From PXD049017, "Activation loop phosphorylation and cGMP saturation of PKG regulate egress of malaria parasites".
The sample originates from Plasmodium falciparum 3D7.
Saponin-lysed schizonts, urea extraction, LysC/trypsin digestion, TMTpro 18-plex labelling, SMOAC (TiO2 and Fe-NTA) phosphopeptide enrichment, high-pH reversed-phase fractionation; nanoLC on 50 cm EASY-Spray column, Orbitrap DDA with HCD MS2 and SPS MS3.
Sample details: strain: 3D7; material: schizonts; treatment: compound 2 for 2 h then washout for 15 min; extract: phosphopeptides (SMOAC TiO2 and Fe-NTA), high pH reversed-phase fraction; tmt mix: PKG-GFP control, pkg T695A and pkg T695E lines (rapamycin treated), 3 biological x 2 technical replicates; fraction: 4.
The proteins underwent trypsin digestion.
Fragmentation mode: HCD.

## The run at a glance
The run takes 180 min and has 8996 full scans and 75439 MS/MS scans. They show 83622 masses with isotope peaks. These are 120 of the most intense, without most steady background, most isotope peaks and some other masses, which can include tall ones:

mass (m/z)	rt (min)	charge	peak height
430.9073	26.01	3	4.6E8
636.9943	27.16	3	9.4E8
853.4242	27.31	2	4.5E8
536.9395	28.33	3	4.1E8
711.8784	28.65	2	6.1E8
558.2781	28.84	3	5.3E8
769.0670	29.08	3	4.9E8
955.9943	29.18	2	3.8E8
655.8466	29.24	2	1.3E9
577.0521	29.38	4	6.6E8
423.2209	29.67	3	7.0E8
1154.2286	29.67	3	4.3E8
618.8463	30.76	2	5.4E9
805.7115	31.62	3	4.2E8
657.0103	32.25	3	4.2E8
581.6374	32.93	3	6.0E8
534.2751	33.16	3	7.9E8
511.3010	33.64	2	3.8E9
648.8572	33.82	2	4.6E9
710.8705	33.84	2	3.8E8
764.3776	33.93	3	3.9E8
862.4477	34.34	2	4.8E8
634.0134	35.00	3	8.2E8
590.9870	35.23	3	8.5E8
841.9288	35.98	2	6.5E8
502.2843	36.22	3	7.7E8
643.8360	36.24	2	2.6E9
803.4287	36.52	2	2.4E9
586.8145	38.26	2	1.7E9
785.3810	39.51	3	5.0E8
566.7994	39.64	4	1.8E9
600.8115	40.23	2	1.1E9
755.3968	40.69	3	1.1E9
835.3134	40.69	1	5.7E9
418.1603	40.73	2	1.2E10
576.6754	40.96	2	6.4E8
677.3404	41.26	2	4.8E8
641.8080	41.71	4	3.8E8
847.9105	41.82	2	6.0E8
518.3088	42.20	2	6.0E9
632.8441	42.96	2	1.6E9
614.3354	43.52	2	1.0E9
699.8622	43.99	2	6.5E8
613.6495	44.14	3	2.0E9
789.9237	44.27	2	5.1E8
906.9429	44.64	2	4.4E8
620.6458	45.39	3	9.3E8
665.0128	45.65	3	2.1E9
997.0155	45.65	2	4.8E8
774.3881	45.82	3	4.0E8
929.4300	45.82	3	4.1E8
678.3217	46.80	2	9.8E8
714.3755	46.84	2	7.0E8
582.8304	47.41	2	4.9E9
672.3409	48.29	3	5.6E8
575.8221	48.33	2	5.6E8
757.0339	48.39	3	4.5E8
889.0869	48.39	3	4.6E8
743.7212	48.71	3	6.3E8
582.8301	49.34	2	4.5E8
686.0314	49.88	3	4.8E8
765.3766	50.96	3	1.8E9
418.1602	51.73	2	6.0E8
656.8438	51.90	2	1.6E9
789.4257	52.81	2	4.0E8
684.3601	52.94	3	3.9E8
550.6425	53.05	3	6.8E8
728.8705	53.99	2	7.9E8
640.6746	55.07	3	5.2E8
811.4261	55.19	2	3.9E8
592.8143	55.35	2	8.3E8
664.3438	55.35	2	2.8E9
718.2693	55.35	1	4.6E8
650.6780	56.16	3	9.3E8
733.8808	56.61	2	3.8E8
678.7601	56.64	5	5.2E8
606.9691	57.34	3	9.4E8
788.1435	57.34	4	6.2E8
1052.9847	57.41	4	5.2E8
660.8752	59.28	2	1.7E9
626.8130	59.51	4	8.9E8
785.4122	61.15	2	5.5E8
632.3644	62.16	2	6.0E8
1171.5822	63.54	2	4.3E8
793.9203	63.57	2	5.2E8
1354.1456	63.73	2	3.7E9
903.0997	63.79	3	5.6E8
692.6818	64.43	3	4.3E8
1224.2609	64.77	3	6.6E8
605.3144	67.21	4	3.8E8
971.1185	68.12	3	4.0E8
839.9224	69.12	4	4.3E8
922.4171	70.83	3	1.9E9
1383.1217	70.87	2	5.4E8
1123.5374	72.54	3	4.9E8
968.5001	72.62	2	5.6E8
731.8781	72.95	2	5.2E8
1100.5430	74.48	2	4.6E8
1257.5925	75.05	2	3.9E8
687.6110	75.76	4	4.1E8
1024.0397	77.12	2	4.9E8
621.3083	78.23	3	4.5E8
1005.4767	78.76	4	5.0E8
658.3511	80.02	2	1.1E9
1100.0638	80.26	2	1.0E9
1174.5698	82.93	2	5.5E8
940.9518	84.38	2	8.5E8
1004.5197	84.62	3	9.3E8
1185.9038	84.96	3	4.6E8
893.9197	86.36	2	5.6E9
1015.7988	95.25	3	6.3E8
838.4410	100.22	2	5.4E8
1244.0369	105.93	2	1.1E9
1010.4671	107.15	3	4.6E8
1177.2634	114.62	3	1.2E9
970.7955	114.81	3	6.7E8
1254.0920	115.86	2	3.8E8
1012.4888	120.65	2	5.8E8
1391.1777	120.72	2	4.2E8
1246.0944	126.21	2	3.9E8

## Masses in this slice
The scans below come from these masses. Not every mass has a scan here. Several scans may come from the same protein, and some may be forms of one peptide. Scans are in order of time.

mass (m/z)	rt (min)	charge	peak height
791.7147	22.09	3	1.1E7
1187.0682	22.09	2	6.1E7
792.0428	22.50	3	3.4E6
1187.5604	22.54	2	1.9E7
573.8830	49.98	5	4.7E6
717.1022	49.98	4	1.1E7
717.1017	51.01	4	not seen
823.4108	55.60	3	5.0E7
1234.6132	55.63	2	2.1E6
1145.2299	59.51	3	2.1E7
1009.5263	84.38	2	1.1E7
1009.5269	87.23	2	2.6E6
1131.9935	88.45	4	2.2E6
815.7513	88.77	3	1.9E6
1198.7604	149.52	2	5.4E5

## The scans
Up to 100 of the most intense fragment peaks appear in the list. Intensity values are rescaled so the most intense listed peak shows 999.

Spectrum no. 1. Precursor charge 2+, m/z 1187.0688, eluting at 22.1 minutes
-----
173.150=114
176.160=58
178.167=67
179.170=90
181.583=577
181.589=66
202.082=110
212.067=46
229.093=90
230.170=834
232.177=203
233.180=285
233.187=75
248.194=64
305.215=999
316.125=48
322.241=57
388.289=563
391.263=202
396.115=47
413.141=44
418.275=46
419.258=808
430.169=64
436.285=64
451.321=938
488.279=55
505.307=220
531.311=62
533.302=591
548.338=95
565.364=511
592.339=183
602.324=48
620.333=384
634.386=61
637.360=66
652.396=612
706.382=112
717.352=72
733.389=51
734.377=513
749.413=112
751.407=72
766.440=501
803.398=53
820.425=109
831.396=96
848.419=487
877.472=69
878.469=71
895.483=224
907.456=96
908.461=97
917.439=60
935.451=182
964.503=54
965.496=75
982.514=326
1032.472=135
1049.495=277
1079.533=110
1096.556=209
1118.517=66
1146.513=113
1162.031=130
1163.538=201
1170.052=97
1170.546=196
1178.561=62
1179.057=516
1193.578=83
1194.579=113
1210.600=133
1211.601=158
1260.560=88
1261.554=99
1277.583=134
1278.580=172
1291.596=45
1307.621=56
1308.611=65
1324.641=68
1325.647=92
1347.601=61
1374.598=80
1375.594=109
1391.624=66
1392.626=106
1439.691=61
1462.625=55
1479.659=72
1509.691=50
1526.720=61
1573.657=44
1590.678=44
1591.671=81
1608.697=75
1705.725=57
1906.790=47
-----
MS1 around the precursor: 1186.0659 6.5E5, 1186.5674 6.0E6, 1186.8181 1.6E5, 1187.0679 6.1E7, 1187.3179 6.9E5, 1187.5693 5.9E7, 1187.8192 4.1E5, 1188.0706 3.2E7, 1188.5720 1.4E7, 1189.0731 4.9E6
Fragment assignments: 451.321 y1, 565.364 y2, 652.396 y3, 766.440 y4, 895.483 y5, 982.514 y6, 1096.556 y7, 1210.600 y8, 1324.641 y9, 419.258 b1, 533.302 b2, 620.333 b3, 734.377 b4, 848.419 b5, 935.451 b6, 1049.495 b7, 1163.538 b8, 1277.583 b9, 1391.624 b10, 548.338 y2-NH3, 634.386 y3-H2O, 749.413 y4-NH3, 877.472 y5-H2O, 964.503 y6-H2O, 965.496 y6-NH3, 1079.533 y7-NH3, 1193.578 y8-NH3, 1307.621 y9-NH3, 602.324 b3-H2O, 717.352 b4-NH3, 831.396 b5-NH3, 917.439 b6-H2O, 1032.472 b7-NH3, 1146.513 b8-NH3, 1260.560 b9-NH3, 1374.598 b10-NH3, 1590.678 b12-NH3, 391.263 a1, 505.307 a2, 592.339 a3, 706.382 a4, 820.425 a5, 907.456 a6, 1178.561 p-NH3^2, 202.082 int(NS), 229.093 int(NN), 316.125 int(NSN), 430.169 int(NSNN), 305.215 tag ion, 878.469 y5-H2O M+1, 908.461 a6 M+1, 1194.579 y8-NH3 M+1, 1211.601 y8 M+1, 1261.554 b9-NH3 M+1, 1278.580 b9 M+1, 1325.647 y9 M+1, 1375.594 b10-NH3 M+1, 1392.626 b10 M+1, 1591.671 b12-NH3 M+1
Suggested sequence: [TMTpro]-NNSNNSNNNNSENSNK[TMTpro] (very strong)
From: histidine--tRNA ligase (PF3D7_1445100, Q8IL22)

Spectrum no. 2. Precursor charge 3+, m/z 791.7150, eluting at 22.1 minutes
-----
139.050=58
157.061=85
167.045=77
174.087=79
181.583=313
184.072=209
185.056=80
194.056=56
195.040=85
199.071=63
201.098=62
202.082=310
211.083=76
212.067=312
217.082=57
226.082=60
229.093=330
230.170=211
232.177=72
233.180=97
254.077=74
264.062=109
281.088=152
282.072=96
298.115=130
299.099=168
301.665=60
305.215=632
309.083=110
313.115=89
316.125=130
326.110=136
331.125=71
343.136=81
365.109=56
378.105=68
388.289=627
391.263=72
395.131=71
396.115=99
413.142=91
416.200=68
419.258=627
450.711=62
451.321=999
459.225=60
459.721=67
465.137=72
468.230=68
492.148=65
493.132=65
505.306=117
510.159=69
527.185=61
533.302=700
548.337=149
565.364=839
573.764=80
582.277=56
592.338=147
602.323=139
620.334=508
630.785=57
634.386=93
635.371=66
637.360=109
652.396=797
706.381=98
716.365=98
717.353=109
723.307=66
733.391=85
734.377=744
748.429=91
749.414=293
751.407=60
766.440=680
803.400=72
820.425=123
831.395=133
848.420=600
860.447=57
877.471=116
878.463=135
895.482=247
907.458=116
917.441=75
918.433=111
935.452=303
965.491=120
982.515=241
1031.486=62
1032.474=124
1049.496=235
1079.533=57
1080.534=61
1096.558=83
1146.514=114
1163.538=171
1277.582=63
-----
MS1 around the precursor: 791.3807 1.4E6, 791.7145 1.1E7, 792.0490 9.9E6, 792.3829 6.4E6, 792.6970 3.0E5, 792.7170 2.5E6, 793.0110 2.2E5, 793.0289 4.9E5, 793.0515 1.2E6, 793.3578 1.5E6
Same neutral mass as scan 1, at another charge and at about the same time. Recurring here: scan 1's b9, y1, y2, y3, y4, y5, y6 and y7.
Fragment assignments: 451.321 y1, 565.364 y2, 652.396 y3, 766.440 y4, 895.482 y5, 982.515 y6, 1096.558 y7, 419.258 b1, 533.302 b2, 620.334 b3, 734.377 b4, 848.420 b5, 935.452 b6, 1049.496 b7, 1163.538 b8, 1277.582 b9, 548.337 y2-NH3, 634.386 y3-H2O, 635.371 y3-NH3, 748.429 y4-H2O, 749.414 y4-NH3, 877.471 y5-H2O, 878.463 y5-NH3, 965.491 y6-NH3, 1079.533 y7-NH3, 602.323 b3-H2O, 716.365 b4-H2O, 717.353 b4-NH3, 831.395 b5-NH3, 917.441 b6-H2O, 918.433 b6-NH3, 1031.486 b7-H2O, 1032.474 b7-NH3, 1146.514 b8-NH3, 391.263 a1, 505.306 a2, 592.338 a3, 706.381 a4, 820.425 a5, 907.458 a6, 174.087 int(NS-CO), 184.072 int(NS-H2O), 199.071 int(SE-H2O), 201.098 int(NN-CO), 202.082 int(NS), 217.082 int(SE), 229.093 int(NN), 298.115 int(NSN-H2O), 313.115 int(NSE-H2O), 316.125 int(NSN), 331.125 int(NSE), 343.136 int(NNN), 305.215 tag ion, 1080.534 y7-NH3 M+1
Suggested sequence: [TMTpro]-NNSNNSNNNNSENSNK[TMTpro] (very strong)
From: histidine--tRNA ligase (PF3D7_1445100, Q8IL22)

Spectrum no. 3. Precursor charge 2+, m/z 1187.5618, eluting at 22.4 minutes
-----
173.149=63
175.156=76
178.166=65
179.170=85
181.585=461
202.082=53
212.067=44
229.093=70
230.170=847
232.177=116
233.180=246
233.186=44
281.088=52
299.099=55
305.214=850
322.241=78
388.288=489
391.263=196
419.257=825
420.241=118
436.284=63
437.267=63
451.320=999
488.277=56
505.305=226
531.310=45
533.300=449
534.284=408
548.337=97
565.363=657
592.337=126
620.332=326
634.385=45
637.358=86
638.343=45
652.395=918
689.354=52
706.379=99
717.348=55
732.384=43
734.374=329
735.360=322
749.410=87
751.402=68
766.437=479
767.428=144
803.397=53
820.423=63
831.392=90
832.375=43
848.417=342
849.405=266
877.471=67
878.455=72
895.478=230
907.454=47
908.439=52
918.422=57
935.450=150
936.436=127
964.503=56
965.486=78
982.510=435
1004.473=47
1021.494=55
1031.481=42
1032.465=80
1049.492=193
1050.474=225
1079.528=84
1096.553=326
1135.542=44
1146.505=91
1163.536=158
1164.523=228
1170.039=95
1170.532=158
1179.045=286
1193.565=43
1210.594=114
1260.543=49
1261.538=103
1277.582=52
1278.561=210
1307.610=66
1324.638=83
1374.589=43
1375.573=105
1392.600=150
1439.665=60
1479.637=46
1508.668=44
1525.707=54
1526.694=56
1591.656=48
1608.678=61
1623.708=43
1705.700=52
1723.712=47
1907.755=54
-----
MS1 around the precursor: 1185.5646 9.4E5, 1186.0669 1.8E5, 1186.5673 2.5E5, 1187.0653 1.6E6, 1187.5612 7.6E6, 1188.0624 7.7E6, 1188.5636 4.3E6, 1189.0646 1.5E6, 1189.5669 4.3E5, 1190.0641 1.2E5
Against scan 2, this peptide measures about 0.99 Da heavier. Shared peaks include that scan's b6, y1, y2, y3, y4, y5, y6 and y7. Moved by the same mass: scan 2's b7 to 1050.474, b8 to 1164.523, b9 to 1278.561.
Fragment assignments: 451.320 y1, 565.363 y2, 652.395 y3, 766.437 y4, 895.478 y5, 982.510 y6, 1096.553 y7, 1210.594 y8, 1324.638 y9, 1439.665 y10, 1526.694 y11, 419.257 b1, 533.300 b2, 620.332 b3, 734.374 b4, 848.417 b5, 935.450 b6, 1050.474 b7, 1164.523 b8, 1278.561 b9, 1392.600 b10, 1479.637 b11, 1608.678 b12, 548.337 y2-NH3, 634.385 y3-H2O, 749.410 y4-NH3, 877.471 y5-H2O, 878.455 y5-NH3, 964.503 y6-H2O, 965.486 y6-NH3, 1079.528 y7-NH3, 1193.565 y8-NH3, 1307.610 y9-NH3, 1623.708 y12-NH3, 717.348 b4-NH3, 831.392 b5-NH3, 918.422 b6-NH3, 1032.465 b7-H2O, 1146.505 b8-H2O, 1260.543 b9-H2O, 1261.538 b9-NH3, 1374.589 b10-H2O, 1375.573 b10-NH3, 1591.656 b12-NH3, 1705.700 b13-NH3, 391.263 a1, 505.305 a2, 592.337 a3, 706.379 a4, 820.423 a5, 907.454 a6, 1179.045 p-NH3^2, 202.082 int(NS), 229.093 int(NN), 305.214 tag ion
Suggested sequence: [TMTpro]-NNSNNSN[Deamidated]NNNSENSNK[TMTpro] (strong); else [TMTpro]-NNSNNSNN[Deamidated]NNSENSNK[TMTpro] (very weak)
Localization is not certain.
From: histidine--tRNA ligase (PF3D7_1445100, Q8IL22)

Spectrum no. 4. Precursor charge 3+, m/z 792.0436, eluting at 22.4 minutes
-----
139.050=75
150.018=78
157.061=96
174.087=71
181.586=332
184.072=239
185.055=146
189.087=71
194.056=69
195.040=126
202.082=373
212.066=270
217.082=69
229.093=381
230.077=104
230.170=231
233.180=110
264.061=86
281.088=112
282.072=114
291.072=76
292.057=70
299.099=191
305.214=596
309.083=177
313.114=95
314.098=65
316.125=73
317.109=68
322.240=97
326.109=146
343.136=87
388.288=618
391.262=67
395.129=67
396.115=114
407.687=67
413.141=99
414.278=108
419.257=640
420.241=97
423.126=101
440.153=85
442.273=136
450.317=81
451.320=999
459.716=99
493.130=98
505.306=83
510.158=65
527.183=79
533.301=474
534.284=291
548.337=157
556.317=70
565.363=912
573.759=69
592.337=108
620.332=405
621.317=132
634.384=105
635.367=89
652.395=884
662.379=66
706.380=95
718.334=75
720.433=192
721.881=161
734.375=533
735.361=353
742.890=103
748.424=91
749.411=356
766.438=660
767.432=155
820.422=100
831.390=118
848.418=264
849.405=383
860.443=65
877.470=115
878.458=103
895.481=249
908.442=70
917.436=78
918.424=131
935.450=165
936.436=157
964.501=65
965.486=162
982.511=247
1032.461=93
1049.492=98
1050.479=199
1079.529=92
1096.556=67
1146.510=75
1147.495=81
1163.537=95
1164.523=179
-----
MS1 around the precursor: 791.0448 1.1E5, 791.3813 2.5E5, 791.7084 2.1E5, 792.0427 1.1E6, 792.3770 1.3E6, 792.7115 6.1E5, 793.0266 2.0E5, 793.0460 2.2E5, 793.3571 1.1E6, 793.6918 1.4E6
Fragment assignments: 451.320 y1, 565.363 y2, 652.395 y3, 766.438 y4, 895.481 y5, 982.511 y6, 1096.556 y7, 419.257 b1, 533.301 b2, 620.332 b3, 735.361 b4, 849.405 b5, 936.436 b6, 1050.479 b7, 1164.523 b8, 548.337 y2-NH3, 634.384 y3-H2O, 635.367 y3-NH3, 748.424 y4-H2O, 749.411 y4-NH3, 877.470 y5-H2O, 878.458 y5-NH3, 964.501 y6-H2O, 965.486 y6-NH3, 1079.529 y7-NH3, 718.334 b4-NH3, 831.390 b5-H2O, 918.424 b6-H2O, 1032.461 b7-H2O, 1146.510 b8-H2O, 1147.495 b8-NH3, 391.262 a1, 505.306 a2, 592.337 a3, 908.442 a6, 174.087 int(NS-CO), 184.072 int(NS-H2O), 189.087 int(SE-CO), 202.082 int(NS), 217.082 int(SE), 229.093 int(NN), 230.077 int(N[Deamidated]N), 299.099 int(NSN[Deamidated]-H2O), 316.125 int(NSN), 317.109 int(NSN[Deamidated]), 343.136 int(NNN), 305.214 tag ion
Suggested sequence: [TMTpro]-NNSN[Deamidated]NSNNNNSENSNK[TMTpro] (very weak); else [TMTpro]-NN[Deamidated]SNNSNNNNSENSNK[TMTpro] (very weak); else [TMTpro]-NNSNNSN[Deamidated]NNNSENSNK[TMTpro] (very weak); else [TMTpro]-NNSNN[Deamidated]SNNNNSENSNK[TMTpro] (very weak)
Localization is not certain.
From: histidine--tRNA ligase (PF3D7_1445100, Q8IL22)

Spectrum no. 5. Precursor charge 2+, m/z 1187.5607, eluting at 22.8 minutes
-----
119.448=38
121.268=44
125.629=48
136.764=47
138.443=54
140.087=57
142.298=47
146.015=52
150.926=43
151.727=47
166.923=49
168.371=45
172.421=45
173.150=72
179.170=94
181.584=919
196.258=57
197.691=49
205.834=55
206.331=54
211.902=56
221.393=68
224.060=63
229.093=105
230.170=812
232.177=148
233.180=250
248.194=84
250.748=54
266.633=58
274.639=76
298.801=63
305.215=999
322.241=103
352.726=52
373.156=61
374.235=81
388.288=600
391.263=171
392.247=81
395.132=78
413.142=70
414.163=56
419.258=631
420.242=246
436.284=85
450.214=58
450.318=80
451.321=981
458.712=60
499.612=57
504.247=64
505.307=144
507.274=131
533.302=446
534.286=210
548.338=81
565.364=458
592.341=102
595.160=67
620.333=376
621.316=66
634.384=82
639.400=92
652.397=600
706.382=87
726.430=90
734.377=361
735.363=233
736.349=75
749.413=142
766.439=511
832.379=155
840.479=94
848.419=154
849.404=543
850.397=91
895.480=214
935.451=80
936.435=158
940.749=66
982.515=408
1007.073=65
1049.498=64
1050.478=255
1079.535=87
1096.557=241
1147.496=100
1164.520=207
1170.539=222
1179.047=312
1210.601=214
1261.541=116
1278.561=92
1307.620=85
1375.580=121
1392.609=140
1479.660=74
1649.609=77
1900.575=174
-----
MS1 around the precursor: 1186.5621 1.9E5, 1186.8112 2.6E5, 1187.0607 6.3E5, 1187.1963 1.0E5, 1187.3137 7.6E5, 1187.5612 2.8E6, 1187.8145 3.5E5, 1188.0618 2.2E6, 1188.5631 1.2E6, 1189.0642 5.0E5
Fragment assignments: 451.321 y1, 565.364 y2, 652.397 y3, 766.439 y4, 895.480 y5, 982.515 y6, 1096.557 y7, 1210.601 y8, 419.258 b1, 533.302 b2, 620.333 b3, 734.377 b4, 849.404 b5, 936.435 b6, 1050.478 b7, 1164.520 b8, 1278.561 b9, 1392.609 b10, 548.338 y2-NH3, 634.384 y3-H2O, 749.413 y4-NH3, 1079.535 y7-NH3, 1307.620 y9-NH3, 832.379 b5-NH3, 1147.496 b8-NH3, 1261.541 b9-NH3, 1375.580 b10-NH3, 391.263 a1, 505.307 a2, 592.341 a3, 706.382 a4, 1179.047 p-NH3^2, 229.093 int(NN), 305.215 tag ion
Suggested sequence: [TMTpro]-NNSNN[Deamidated]SNNNNSENSNK[TMTpro] (weak); else [TMTpro]-N[Deamidated]NSNNSNNNNSENSNK[TMTpro] (very weak); else [TMTpro]-NNSN[Deamidated]NSNNNNSENSNK[TMTpro] (very weak); else [TMTpro]-NN[Deamidated]SNNSNNNNSENSNK[TMTpro] (very weak)
Localization is not certain.
From: histidine--tRNA ligase (PF3D7_1445100, Q8IL22)

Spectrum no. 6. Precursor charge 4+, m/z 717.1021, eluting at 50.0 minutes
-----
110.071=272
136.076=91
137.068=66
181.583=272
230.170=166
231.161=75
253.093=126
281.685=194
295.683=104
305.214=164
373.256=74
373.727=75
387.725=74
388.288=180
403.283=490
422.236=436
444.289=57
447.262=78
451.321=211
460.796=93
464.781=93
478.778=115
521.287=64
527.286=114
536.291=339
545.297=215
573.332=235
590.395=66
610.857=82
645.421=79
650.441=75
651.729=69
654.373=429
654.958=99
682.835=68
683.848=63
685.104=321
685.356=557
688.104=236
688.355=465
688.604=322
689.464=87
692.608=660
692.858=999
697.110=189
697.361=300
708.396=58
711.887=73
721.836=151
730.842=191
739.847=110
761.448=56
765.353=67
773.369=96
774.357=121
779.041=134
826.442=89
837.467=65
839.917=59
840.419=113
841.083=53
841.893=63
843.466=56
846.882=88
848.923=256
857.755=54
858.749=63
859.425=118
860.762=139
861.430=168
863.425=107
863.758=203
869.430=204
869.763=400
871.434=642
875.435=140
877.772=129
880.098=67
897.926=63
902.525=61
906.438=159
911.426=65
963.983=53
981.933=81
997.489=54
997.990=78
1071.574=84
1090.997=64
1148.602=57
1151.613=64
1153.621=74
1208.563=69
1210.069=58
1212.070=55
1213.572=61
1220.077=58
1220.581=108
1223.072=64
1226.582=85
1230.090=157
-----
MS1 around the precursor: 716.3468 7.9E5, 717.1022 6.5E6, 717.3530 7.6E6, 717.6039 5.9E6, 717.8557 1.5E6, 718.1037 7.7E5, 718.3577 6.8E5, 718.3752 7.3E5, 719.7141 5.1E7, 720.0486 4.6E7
Fragment assignments: 451.321 y1, 403.283 y4^2, 460.796 y5^2, 610.857 y7^2, 654.373 y8^2, 711.887 y9^2, 848.923 y11^2, 906.438 y12^2, 231.161 b1^2, 295.683 b2^2, 387.725 b4^2, 590.395 y2-NH3, 689.464 y3-NH3, 839.917 y11-H2O^2, 840.419 y11-NH3^2, 897.926 y12-NH3^2, 997.489 y14-H3PO4^2, 573.332 b2-NH3, 843.466 b5-H3PO4, 422.236 b5-H3PO4^2, 478.778 b6-H3PO4^2, 1071.574 b7-H3PO4, 536.291 b7-H3PO4^2, 730.842 b10-H3PO4^2, 774.357 b11-H3PO4^2, 981.933 b14-H3PO4^2, 692.608 p-H3PO4^4, 110.071 immonium H, 136.076 immonium Y, 305.214 tag ion, 692.858 p-H3PO4^4 M+1, 997.990 y14-H3PO4^2 M+1
Suggested sequence: [TMTpro]-REPSS[Phospho]IDC[Carbamidomethyl]NDSYHDVVRK[TMTpro] (very strong)
From: Deubiquitinating enzyme MINDY-3/4 conserved domain-containing protein (PF3D7_0630600, C6KTE1)

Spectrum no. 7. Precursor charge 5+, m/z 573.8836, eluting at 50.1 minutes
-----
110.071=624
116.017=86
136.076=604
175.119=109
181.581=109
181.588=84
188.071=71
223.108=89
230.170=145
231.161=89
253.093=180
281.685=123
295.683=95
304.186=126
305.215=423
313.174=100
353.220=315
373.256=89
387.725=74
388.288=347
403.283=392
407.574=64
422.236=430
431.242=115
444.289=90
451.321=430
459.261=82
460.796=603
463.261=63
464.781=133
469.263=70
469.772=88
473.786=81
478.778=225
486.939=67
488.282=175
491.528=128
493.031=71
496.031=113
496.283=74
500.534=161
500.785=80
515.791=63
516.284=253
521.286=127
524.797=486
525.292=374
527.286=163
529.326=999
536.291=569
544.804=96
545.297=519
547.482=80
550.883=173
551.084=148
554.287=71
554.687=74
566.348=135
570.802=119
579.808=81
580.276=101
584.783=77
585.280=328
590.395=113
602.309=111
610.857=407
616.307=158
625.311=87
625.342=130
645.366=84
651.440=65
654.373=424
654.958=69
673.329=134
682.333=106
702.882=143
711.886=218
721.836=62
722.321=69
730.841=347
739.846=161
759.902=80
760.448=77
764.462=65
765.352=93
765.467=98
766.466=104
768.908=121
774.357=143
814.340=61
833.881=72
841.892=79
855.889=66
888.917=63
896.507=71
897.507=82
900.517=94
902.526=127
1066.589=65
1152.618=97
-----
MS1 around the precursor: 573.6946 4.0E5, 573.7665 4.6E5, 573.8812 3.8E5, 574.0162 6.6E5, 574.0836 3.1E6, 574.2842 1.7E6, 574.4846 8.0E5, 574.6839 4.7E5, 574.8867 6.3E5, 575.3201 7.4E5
Same neutral mass as scan 6, at another charge and at about the same time. The peaks in common include scan 6's b2^2, b4^2, y1, y4^2, y5^2, y7^2, y8^2 and y9^2.
Fragment assignments: 451.321 y1, 403.283 y4^2, 460.796 y5^2, 529.326 y6^2, 353.220 y6^3, 610.857 y7^2, 407.574 y7^3, 654.373 y8^2, 711.886 y9^2, 768.908 y10^2, 231.161 b1^2, 295.683 b2^2, 387.725 b4^2, 585.280 b7^2, 722.321 b9^2, 590.395 y2-NH3, 645.366 y8-H2O^2, 702.882 y9-H2O^2, 759.902 y10-H2O^2, 422.236 b5-H3PO4^2, 478.778 b6-H3PO4^2, 536.291 b7-H3PO4^2, 616.307 b8-H3PO4^2, 673.329 b9-H3PO4^2, 730.841 b10-H3PO4^2, 774.357 b11-H3PO4^2, 814.340 b11-H2O^2, 855.889 b12-H3PO4^2, 554.287 p-H3PO4^5, 253.093 int(HD), 110.071 immonium H, 136.076 immonium Y, 305.215 tag ion
Suggested sequence: [TMTpro]-REPSS[Phospho]IDC[Carbamidomethyl]NDSYHDVVRK[TMTpro] (strong)
From: Deubiquitinating enzyme MINDY-3/4 conserved domain-containing protein (PF3D7_0630600, C6KTE1)

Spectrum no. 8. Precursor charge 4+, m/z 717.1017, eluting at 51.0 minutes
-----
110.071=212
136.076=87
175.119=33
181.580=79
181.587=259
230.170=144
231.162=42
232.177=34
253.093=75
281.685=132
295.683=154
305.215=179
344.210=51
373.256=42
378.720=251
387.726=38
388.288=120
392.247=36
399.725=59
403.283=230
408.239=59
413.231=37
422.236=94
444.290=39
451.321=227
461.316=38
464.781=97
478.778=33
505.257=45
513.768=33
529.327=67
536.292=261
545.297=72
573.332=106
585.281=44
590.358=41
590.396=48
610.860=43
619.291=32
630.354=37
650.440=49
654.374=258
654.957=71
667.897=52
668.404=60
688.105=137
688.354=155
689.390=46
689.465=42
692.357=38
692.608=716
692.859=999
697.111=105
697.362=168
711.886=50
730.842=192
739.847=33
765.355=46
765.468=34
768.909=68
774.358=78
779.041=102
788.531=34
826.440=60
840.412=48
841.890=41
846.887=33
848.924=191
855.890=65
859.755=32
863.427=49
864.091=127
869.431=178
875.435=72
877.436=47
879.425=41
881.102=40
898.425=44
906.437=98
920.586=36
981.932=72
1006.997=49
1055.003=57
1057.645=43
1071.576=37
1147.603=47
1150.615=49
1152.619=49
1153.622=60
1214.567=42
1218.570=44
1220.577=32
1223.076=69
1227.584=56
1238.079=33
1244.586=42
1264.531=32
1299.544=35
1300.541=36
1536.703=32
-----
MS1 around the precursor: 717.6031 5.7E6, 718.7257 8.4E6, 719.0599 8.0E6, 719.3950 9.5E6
Same precursor as scan 6. A modification may sit on another residue here, which would move the fragments between the two sites. The peaks in common include that scan's b2^2, y1, y4^2, y7^2, y8^2, y9^2, y11^2 and y12^2.
Fragment assignments: 451.321 y1, 403.283 y4^2, 920.586 y5, 1057.645 y6, 529.327 y6^2, 610.860 y7^2, 654.374 y8^2, 711.886 y9^2, 768.909 y10^2, 848.924 y11^2, 906.437 y12^2, 461.316 b1, 231.162 b1^2, 590.358 b2, 295.683 b2^2, 344.210 b3^2, 585.281 b7^2, 590.396 y2-NH3, 689.465 y3-NH3, 788.531 y4-NH3, 840.412 y11-NH3^2, 573.332 b2-NH3, 378.720 b4-H3PO4^2, 422.236 b5-H3PO4^2, 478.778 b6-H3PO4^2, 1071.576 b7-H3PO4, 536.292 b7-H3PO4^2, 730.842 b10-H3PO4^2, 774.358 b11-H3PO4^2, 855.890 b12-H3PO4^2, 981.932 b14-H3PO4^2, 692.608 p-H3PO4^4, 253.093 int(HD), 110.071 immonium H, 136.076 immonium Y, 305.215 tag ion, 692.859 p-H3PO4^4 M+1
Suggested sequence: [TMTpro]-REPS[Phospho]SIDC[Carbamidomethyl]NDSYHDVVRK[TMTpro] (moderate); else [TMTpro]-REPSS[Phospho]IDC[Carbamidomethyl]NDSYHDVVRK[TMTpro] (very weak)
Localization is not certain.
From: Deubiquitinating enzyme MINDY-3/4 conserved domain-containing protein (PF3D7_0630600, C6KTE1)

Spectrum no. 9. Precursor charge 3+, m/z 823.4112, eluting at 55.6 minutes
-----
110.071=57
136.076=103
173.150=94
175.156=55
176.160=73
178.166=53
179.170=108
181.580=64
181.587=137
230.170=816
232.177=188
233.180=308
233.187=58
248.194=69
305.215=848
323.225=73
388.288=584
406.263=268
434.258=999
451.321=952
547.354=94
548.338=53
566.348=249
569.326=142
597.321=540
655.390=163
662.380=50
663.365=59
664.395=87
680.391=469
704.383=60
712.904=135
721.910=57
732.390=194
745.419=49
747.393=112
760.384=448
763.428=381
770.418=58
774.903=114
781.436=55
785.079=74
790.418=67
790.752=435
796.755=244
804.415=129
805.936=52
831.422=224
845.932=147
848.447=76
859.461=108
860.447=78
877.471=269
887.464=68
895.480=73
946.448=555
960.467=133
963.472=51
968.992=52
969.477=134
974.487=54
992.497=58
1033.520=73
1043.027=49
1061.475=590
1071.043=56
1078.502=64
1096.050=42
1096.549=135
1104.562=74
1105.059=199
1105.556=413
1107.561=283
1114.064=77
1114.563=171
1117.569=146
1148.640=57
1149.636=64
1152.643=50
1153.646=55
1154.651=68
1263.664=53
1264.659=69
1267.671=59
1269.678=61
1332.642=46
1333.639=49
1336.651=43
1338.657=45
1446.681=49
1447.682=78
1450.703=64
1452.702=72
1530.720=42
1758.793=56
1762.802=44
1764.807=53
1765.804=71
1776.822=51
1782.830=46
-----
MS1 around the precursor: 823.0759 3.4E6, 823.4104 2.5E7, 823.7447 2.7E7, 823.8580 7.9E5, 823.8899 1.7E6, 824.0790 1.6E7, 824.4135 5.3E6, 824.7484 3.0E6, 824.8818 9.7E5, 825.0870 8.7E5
Fragment assignments: 451.321 y1, 566.348 y2, 680.391 y3, 704.383 y6^2, 434.258 b1, 597.321 b2, 760.384 b3, 831.422 b4, 946.448 b5, 1061.475 b6, 747.393 b7^2, 804.415 b8^2, 548.338 y2-H2O, 662.380 y3-H2O, 663.365 y3-NH3, 763.428 y4-H3PO4, 877.471 y5-H3PO4, 655.390 y6-H3PO4^2, 712.904 y7-H3PO4^2, 770.418 y8-H3PO4^2, 805.936 y9-H3PO4^2, 887.464 y10-H3PO4^2, 968.992 y11-H3PO4^2, 845.932 b9-H3PO4^2, 960.467 b11-H3PO4^2, 406.263 a1, 569.326 a2, 732.390 a3, 790.752 p-H3PO4^3, 547.354 int(K[TMTpro]N), 136.076 immonium Y, 305.215 tag ion
Suggested sequence: [TMTpro]-EYYADDK[TMTpro]NT[Phospho]NDK[TMTpro] (very strong)
From: MA3 domain-containing protein, putative (PF3D7_1457300, Q8IKQ7)

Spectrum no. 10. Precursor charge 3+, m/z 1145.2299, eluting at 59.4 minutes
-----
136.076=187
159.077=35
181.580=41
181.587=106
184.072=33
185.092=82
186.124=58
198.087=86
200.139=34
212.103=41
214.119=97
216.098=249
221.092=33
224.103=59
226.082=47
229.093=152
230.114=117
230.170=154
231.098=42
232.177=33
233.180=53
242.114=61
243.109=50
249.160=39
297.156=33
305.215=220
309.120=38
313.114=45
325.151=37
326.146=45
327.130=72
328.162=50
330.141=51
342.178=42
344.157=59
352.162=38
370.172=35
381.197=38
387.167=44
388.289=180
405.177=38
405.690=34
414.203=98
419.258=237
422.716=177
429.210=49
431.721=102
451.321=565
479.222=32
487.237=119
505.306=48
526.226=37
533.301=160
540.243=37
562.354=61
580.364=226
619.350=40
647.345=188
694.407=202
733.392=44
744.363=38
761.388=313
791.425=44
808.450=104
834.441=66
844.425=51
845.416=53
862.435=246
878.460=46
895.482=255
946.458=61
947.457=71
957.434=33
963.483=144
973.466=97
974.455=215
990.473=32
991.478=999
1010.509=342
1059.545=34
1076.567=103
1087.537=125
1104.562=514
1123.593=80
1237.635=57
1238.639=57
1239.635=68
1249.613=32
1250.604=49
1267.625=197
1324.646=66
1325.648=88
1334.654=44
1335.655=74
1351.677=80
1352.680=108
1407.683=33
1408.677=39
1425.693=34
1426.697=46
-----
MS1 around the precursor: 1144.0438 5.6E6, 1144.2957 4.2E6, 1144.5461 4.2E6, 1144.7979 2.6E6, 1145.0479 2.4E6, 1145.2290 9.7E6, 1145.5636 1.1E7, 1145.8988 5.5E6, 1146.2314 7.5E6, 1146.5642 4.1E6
Fragment assignments: 451.321 y1, 580.364 y2, 694.407 y3, 808.450 y4, 895.482 y5, 1010.509 y6, 1123.593 y7, 1237.635 y8, 1351.677 y9, 419.258 b1, 533.301 b2, 647.345 b3, 761.388 b4, 862.435 b5, 991.478 b6, 1104.562 b7, 1267.625 b8, 1324.646 b9, 1425.693 b10, 562.354 y2-H2O, 791.425 y4-NH3, 878.460 y5-NH3, 1334.654 y9-NH3, 744.363 b4-NH3, 844.425 b5-H2O, 845.416 b5-NH3, 973.466 b6-H2O, 974.455 b6-NH3, 1087.537 b7-NH3, 1249.613 b8-H2O, 1250.604 b8-NH3, 1407.683 b10-H2O, 1408.677 b10-NH3, 505.306 a2, 619.350 a3, 733.392 a4, 834.441 a5, 963.483 a6, 1076.567 a7, 1239.635 a8, 159.077 int(GT), 186.124 int(NV-CO), 198.087 int(NT-H2O), 212.103 int(TQ-H2O), 214.119 int(NV), 216.098 int(NT), 221.092 int(YG), 229.093 int(NN), 230.114 int(TQ), 231.098 int(TE), 243.109 int(QN), 326.146 int(TQN-H2O), 328.162 int(NVN), 330.141 int(NNT), 342.178 int(NNI), 344.157 int(TQN), 429.210 int(NTNV), 136.076 immonium Y, 305.215 tag ion, 1238.639 y8 M+1, 1325.648 b9 M+1, 1352.680 y9 M+1, 1426.697 b10 M+1
Suggested sequence: [TMTpro]-NNNNTEIYGTTQNTNVNNIDSNNEK[TMTpro] (very strong)
From: Protein phosphatase PPM8, putative (PF3D7_1135100, Q8II13)

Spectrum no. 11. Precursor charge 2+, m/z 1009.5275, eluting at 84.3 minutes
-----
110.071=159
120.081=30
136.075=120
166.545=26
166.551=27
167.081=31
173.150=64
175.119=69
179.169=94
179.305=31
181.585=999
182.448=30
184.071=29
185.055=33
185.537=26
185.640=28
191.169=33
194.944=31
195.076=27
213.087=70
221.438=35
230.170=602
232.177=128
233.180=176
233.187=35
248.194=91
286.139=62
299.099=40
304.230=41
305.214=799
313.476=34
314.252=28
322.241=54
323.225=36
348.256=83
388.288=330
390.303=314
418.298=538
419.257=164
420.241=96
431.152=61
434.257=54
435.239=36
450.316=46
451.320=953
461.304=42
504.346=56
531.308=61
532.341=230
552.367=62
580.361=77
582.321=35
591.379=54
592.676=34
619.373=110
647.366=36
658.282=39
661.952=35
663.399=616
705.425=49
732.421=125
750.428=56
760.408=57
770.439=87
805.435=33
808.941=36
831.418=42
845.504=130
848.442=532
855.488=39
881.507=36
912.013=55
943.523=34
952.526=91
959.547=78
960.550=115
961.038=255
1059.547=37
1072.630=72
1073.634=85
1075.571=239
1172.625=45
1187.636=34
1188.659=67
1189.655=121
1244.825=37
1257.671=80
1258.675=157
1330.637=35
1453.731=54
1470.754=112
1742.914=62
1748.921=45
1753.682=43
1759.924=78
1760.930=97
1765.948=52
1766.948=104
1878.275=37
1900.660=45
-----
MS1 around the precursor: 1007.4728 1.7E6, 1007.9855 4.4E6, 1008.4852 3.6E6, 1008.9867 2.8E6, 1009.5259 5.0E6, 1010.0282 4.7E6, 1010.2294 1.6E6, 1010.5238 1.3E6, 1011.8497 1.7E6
Fragment assignments: 451.320 y1, 663.399 y3, 418.298 b1, 532.341 b2, 619.373 b3, 848.442 b5, 1075.571 b7, 1188.659 b8, 732.421 y4-H3PO4, 845.504 y5-H3PO4, 959.547 y6-H3PO4, 1072.630 y7-H3PO4, 831.418 b5-NH3, 943.523 b6-H2O, 1257.671 b9-H3PO4, 390.303 a1, 504.346 a2, 591.379 a3, 431.152 int(NSND), 305.214 tag ion, 1073.634 y7-H3PO4 M+1
Suggested sequence: [TMTpro]-LNSNDINIS[Phospho]PDK[TMTpro] (very strong)
From: Protein phosphatase PPM9, putative (PF3D7_0520100, C0H4F2)

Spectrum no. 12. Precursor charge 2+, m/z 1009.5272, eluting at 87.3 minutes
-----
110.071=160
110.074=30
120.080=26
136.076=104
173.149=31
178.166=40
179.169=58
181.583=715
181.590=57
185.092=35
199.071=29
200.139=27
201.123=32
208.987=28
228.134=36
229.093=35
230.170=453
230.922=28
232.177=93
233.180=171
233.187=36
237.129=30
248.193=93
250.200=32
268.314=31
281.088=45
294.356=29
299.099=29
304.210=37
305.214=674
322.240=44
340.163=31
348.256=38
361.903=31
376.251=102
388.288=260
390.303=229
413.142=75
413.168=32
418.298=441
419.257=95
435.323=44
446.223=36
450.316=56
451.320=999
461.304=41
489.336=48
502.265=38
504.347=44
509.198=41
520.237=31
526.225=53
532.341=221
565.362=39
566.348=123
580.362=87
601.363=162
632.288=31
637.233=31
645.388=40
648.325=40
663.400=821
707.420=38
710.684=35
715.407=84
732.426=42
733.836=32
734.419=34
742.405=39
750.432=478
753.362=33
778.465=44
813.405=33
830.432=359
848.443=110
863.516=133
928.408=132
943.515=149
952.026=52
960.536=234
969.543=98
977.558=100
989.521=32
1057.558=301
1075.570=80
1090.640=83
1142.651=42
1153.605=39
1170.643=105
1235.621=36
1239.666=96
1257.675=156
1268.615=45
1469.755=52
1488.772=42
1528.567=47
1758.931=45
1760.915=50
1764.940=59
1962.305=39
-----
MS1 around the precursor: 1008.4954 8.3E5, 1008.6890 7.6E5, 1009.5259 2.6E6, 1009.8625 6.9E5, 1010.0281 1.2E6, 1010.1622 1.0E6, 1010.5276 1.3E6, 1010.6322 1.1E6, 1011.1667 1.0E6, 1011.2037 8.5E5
Same precursor as scan 11, but 3 min later. A modification may sit on another residue here, which would move the fragments between the two sites. The peaks in common include scan 11's b1, b2, y1 and y3.
Fragment assignments: 451.320 y1, 566.348 y2, 663.400 y3, 750.432 y4, 863.516 y5, 977.558 y6, 1090.640 y7, 418.298 b1, 532.341 b2, 928.408 b5, 1268.615 b8, 645.388 y3-H2O, 732.426 y4-H2O, 601.363 b3-H3PO4, 715.407 b4-H3PO4, 830.432 b5-H3PO4, 943.515 b6-H3PO4, 1057.558 b7-H3PO4, 1170.643 b8-H3PO4, 1257.675 b9-H3PO4, 1469.755 b11-H3PO4, 390.303 a1, 504.347 a2, 960.536 p-H3PO4^2, 185.092 int(SP), 200.139 int(IN-CO), 201.123 int(IS), 228.134 int(IN), 305.214 tag ion
Suggested sequence: [TMTpro]-LNS[Phospho]NDINISPDK[TMTpro] (very strong)
From: Protein phosphatase PPM9, putative (PF3D7_0520100, C0H4F2)

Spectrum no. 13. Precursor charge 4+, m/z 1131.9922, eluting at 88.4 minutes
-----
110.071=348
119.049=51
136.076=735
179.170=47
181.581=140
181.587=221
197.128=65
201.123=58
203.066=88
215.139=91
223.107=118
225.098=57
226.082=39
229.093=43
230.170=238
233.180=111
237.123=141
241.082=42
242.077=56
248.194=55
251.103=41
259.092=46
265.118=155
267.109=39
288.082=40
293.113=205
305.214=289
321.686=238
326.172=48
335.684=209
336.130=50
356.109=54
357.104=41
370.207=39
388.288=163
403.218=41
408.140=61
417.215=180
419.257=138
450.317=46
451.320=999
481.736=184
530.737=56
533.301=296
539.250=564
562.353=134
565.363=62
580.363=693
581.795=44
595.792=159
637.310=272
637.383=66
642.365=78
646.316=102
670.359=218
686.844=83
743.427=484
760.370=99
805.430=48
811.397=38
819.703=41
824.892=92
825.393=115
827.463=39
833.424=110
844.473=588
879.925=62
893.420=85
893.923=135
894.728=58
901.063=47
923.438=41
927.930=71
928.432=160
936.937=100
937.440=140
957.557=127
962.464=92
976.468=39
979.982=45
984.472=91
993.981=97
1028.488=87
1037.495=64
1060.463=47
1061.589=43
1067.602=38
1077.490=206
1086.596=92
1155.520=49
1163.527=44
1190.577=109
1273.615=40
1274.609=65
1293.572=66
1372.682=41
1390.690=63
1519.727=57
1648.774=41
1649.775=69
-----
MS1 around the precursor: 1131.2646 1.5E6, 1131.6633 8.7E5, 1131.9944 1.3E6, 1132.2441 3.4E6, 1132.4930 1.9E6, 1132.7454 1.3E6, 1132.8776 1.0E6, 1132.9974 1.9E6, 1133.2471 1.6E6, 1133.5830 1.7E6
Fragment assignments: 451.320 y1, 580.363 y2, 743.427 y3, 844.473 y4, 957.557 y5, 1086.596 y6, 419.257 b1, 533.301 b2, 670.359 b3, 335.684 b3^2, 833.424 b4, 417.215 b4^2, 962.464 b5, 481.736 b5^2, 1077.490 b6, 539.250 b6^2, 1190.577 b7, 595.792 b7^2, 646.316 b8^2, 1390.690 b9, 1519.727 b10, 760.370 b10^2, 1648.774 b11, 824.892 b11^2, 893.420 b12^2, 562.353 y2-H2O, 1060.463 b6-NH3, 530.737 b6-NH3^2, 1273.615 b8-H2O, 637.310 b8-H2O^2, 1372.682 b9-H2O, 686.844 b9-H2O^2, 927.930 b13-H3PO4^2, 984.472 b14-H3PO4^2, 642.365 a3, 805.430 a4, 197.128 int(IT-H2O), 201.123 int(TV), 203.066 int(SD), 215.139 int(IT), 223.107 int(SY-CO), 237.123 int(TY-CO), 241.082 int(EE-H2O), 251.103 int(SY), 259.092 int(EE), 265.118 int(TY), 267.109 int(EH), 288.082 int(DDG), 293.113 int(YE), 408.140 int(YED), 110.071 immonium H, 136.076 immonium Y, 305.214 tag ion, 825.393 b11^2 M+1, 893.923 b12^2 M+1, 1649.775 b11 M+1
Suggested sequence: [TMTpro]-NNHYEDITVEEHS[Phospho]LSSSDEEDSDDGSYEITYEK[TMTpro] (weak); else [TMTpro]-NNHYEDITVEEHSLS[Phospho]SSDEEDSDDGSYEITYEK[TMTpro] (very weak); else [TMTpro]-NNHYEDITVEEHSLSSS[Phospho]DEEDSDDGSYEITYEK[TMTpro] (very weak); else [TMTpro]-NNHYEDITVEEHSLSS[Phospho]SDEEDSDDGSYEITYEK[TMTpro] (very weak)
Localization is not certain.
From: Protein phosphatase PPM8, putative (PF3D7_1135100, Q8II13), if the peptide is right

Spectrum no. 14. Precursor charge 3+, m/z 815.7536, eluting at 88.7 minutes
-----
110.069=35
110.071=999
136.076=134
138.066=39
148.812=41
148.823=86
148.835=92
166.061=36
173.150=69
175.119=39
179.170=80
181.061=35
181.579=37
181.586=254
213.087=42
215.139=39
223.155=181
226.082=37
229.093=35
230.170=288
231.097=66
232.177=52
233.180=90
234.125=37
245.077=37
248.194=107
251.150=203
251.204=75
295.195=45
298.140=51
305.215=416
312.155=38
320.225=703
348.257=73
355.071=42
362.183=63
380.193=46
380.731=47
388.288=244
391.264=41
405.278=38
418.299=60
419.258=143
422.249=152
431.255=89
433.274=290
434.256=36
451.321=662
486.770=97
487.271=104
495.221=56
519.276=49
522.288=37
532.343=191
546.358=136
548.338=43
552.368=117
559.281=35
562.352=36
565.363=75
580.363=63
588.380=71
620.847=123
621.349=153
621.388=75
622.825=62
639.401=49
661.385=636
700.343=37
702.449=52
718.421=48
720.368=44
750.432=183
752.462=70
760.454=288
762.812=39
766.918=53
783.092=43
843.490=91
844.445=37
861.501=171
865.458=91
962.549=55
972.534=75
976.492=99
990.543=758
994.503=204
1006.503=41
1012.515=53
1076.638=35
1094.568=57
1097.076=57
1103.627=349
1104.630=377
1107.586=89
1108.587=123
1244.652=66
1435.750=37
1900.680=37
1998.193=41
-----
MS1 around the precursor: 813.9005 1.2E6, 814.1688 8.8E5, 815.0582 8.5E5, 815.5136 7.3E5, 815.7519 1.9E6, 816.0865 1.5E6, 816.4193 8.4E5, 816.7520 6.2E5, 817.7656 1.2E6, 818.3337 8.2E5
Fragment assignments: 451.321 y1, 552.368 y2, 433.274 b1, 546.358 b2, 661.385 b3, 760.454 b4, 861.501 b5, 990.543 b6, 1103.627 b7, 620.847 b8^2, 621.388 y3-H3PO4, 750.432 y4-H3PO4, 865.458 y5-H3PO4, 994.503 y6-H3PO4, 1107.586 y7-H3PO4, 1244.652 y8-H3PO4, 622.825 y8-H3PO4^2, 843.490 b5-H2O, 972.534 b6-H2O, 405.278 a1, 962.549 a6, 783.092 p-H3PO4^3, 213.087 int(TE-H2O), 223.155 int(IH-CO), 231.097 int(TE), 245.077 int(ED), 251.150 int(IH), 362.183 int(EIH-H2O), 380.193 int(EIH), 495.221 int(HIED), 110.071 immonium H, 305.215 tag ion, 621.349 b8^2 M+1, 1104.630 b7 M+1
Suggested sequence: [TMTpro]-QIDVTEIHIEDES[Phospho]TK[TMTpro] (strong)
From: Uncharacterized protein (PF3D7_1131300, Q8II51)

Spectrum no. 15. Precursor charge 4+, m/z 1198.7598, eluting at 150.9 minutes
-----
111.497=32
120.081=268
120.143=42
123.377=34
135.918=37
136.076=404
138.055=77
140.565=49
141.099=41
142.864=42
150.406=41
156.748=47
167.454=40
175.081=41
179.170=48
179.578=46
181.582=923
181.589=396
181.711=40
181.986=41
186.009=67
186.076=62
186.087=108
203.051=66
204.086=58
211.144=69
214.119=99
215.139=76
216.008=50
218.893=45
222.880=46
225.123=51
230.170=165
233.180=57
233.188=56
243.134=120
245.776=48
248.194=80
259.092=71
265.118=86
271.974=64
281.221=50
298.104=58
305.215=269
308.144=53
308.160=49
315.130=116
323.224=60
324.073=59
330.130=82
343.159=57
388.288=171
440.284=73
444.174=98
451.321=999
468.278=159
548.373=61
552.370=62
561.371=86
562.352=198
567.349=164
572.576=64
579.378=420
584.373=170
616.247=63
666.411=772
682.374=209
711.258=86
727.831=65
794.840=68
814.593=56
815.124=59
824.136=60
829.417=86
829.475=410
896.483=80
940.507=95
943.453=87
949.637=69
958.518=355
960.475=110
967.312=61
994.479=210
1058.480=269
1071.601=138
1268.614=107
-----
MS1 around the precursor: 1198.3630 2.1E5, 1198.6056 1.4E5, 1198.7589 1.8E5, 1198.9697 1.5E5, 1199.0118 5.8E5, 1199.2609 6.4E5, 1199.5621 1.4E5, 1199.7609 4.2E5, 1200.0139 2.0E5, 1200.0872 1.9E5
Fragment assignments: 451.321 y1, 579.378 y2, 666.411 y3, 829.475 y4, 958.518 y5, 1071.601 y6, 468.278 b1, 567.349 b2, 682.374 b3, 561.371 y2-H2O, 562.352 y2-NH3, 940.507 y5-H2O, 440.284 a1, 211.144 int(PI), 215.139 int(EI-CO), 225.123 int(EI-H2O), 243.134 int(EI), 259.092 int(EE), 265.118 int(YT), 330.130 int(AEE), 120.081 immonium F, 136.076 immonium Y, 305.215 tag ion
Suggested sequence: [TMTpro]-YVDMNDPIY[Phospho]DS[Phospho]EIEDENC[Carbamidomethyl]FYTVVN[Deamidated]AEEIEYSQK[TMTpro] selected as M+1 (very weak); else [TMTpro]-YVDMN[Deamidated]DPIY[Phospho]DS[Phospho]EIEDENC[Carbamidomethyl]FYTVVNAEEIEYSQK[TMTpro] selected as M+1 (very weak); else [TMTpro]-YVDMNDPIY[Phospho]DS[Phospho]EIEDEN[Deamidated]C[Carbamidomethyl]FYTVVNAEEIEYSQK[TMTpro] selected as M+1 (very weak); else [TMTpro]-YVDMNDPIY[Phospho]DS[Phospho]EIEDENC[Carbamidomethyl]FYTVVNAEEIEYSQK[TMTpro] selected as M+2 (very weak)
Deamidation and a 13C precursor both add about 1 Da.
From: MA3 domain-containing protein, putative (PF3D7_1457300, Q8IKQ7), if the peptide is right

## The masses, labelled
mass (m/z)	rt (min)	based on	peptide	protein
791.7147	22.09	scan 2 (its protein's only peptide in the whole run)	[TMTpro]-NNSNNSNNNNSENSNK[TMTpro]	histidine--tRNA ligase (Q8IL22) (rests on one peptide)
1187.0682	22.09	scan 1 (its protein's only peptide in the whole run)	[TMTpro]-NNSNNSNNNNSENSNK[TMTpro]	histidine--tRNA ligase (Q8IL22) (rests on one peptide)
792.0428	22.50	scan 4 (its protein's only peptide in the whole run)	[TMTpro]-NNSN[Deamidated]NSNNNNSENSNK[TMTpro] (site uncertain)	histidine--tRNA ligase (Q8IL22) (rests on one peptide)
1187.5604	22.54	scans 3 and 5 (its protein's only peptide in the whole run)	[TMTpro]-NNSNNSN[Deamidated]NNNSENSNK[TMTpro] (site uncertain)	histidine--tRNA ligase (Q8IL22) (rests on one peptide)
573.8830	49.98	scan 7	[TMTpro]-REPSS[Phospho]IDC[Carbamidomethyl]NDSYHDVVRK[TMTpro]	Deubiquitinating enzyme MINDY-3/4 conserved domain-containing protein (C6KTE1)
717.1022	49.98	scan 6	[TMTpro]-REPSS[Phospho]IDC[Carbamidomethyl]NDSYHDVVRK[TMTpro]	Deubiquitinating enzyme MINDY-3/4 conserved domain-containing protein (C6KTE1)
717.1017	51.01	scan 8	[TMTpro]-REPS[Phospho]SIDC[Carbamidomethyl]NDSYHDVVRK[TMTpro] (site uncertain)	Deubiquitinating enzyme MINDY-3/4 conserved domain-containing protein (C6KTE1)
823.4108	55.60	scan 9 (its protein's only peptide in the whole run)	[TMTpro]-EYYADDK[TMTpro]NT[Phospho]NDK[TMTpro]	MA3 domain-containing protein, putative (Q8IKQ7) (rests on one peptide)
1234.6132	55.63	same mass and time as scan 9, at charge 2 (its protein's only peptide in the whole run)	[TMTpro]-EYYADDK[TMTpro]NT[Phospho]NDK[TMTpro]	MA3 domain-containing protein, putative (Q8IKQ7) (rests on one peptide)
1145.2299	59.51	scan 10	[TMTpro]-NNNNTEIYGTTQNTNVNNIDSNNEK[TMTpro]	Protein phosphatase PPM8, putative (Q8II13)
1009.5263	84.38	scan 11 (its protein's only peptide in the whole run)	[TMTpro]-LNSNDINIS[Phospho]PDK[TMTpro]	Protein phosphatase PPM9, putative (C0H4F2) (rests on one peptide)
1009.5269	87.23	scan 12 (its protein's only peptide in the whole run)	[TMTpro]-LNS[Phospho]NDINISPDK[TMTpro]	Protein phosphatase PPM9, putative (C0H4F2) (rests on one peptide)
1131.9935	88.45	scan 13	[TMTpro]-NNHYEDITVEEHS[Phospho]LSSSDEEDSDDGSYEITYEK[TMTpro] (only a guess)	Protein phosphatase PPM8, putative (Q8II13), if the peptide is right
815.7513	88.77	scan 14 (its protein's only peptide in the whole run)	[TMTpro]-QIDVTEIHIEDES[Phospho]TK[TMTpro]	Uncharacterized protein (Q8II51) (rests on one peptide)
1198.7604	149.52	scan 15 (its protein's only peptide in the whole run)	[TMTpro]-YVDMNDPIY[Phospho]DS[Phospho]EIEDENC[Carbamidomethyl]FYTVVN[Deamidated]AEEIEYSQK[TMTpro] selected as M+1 (only a guess)	MA3 domain-containing protein, putative (Q8IKQ7), if the peptide is right (rests on one peptide)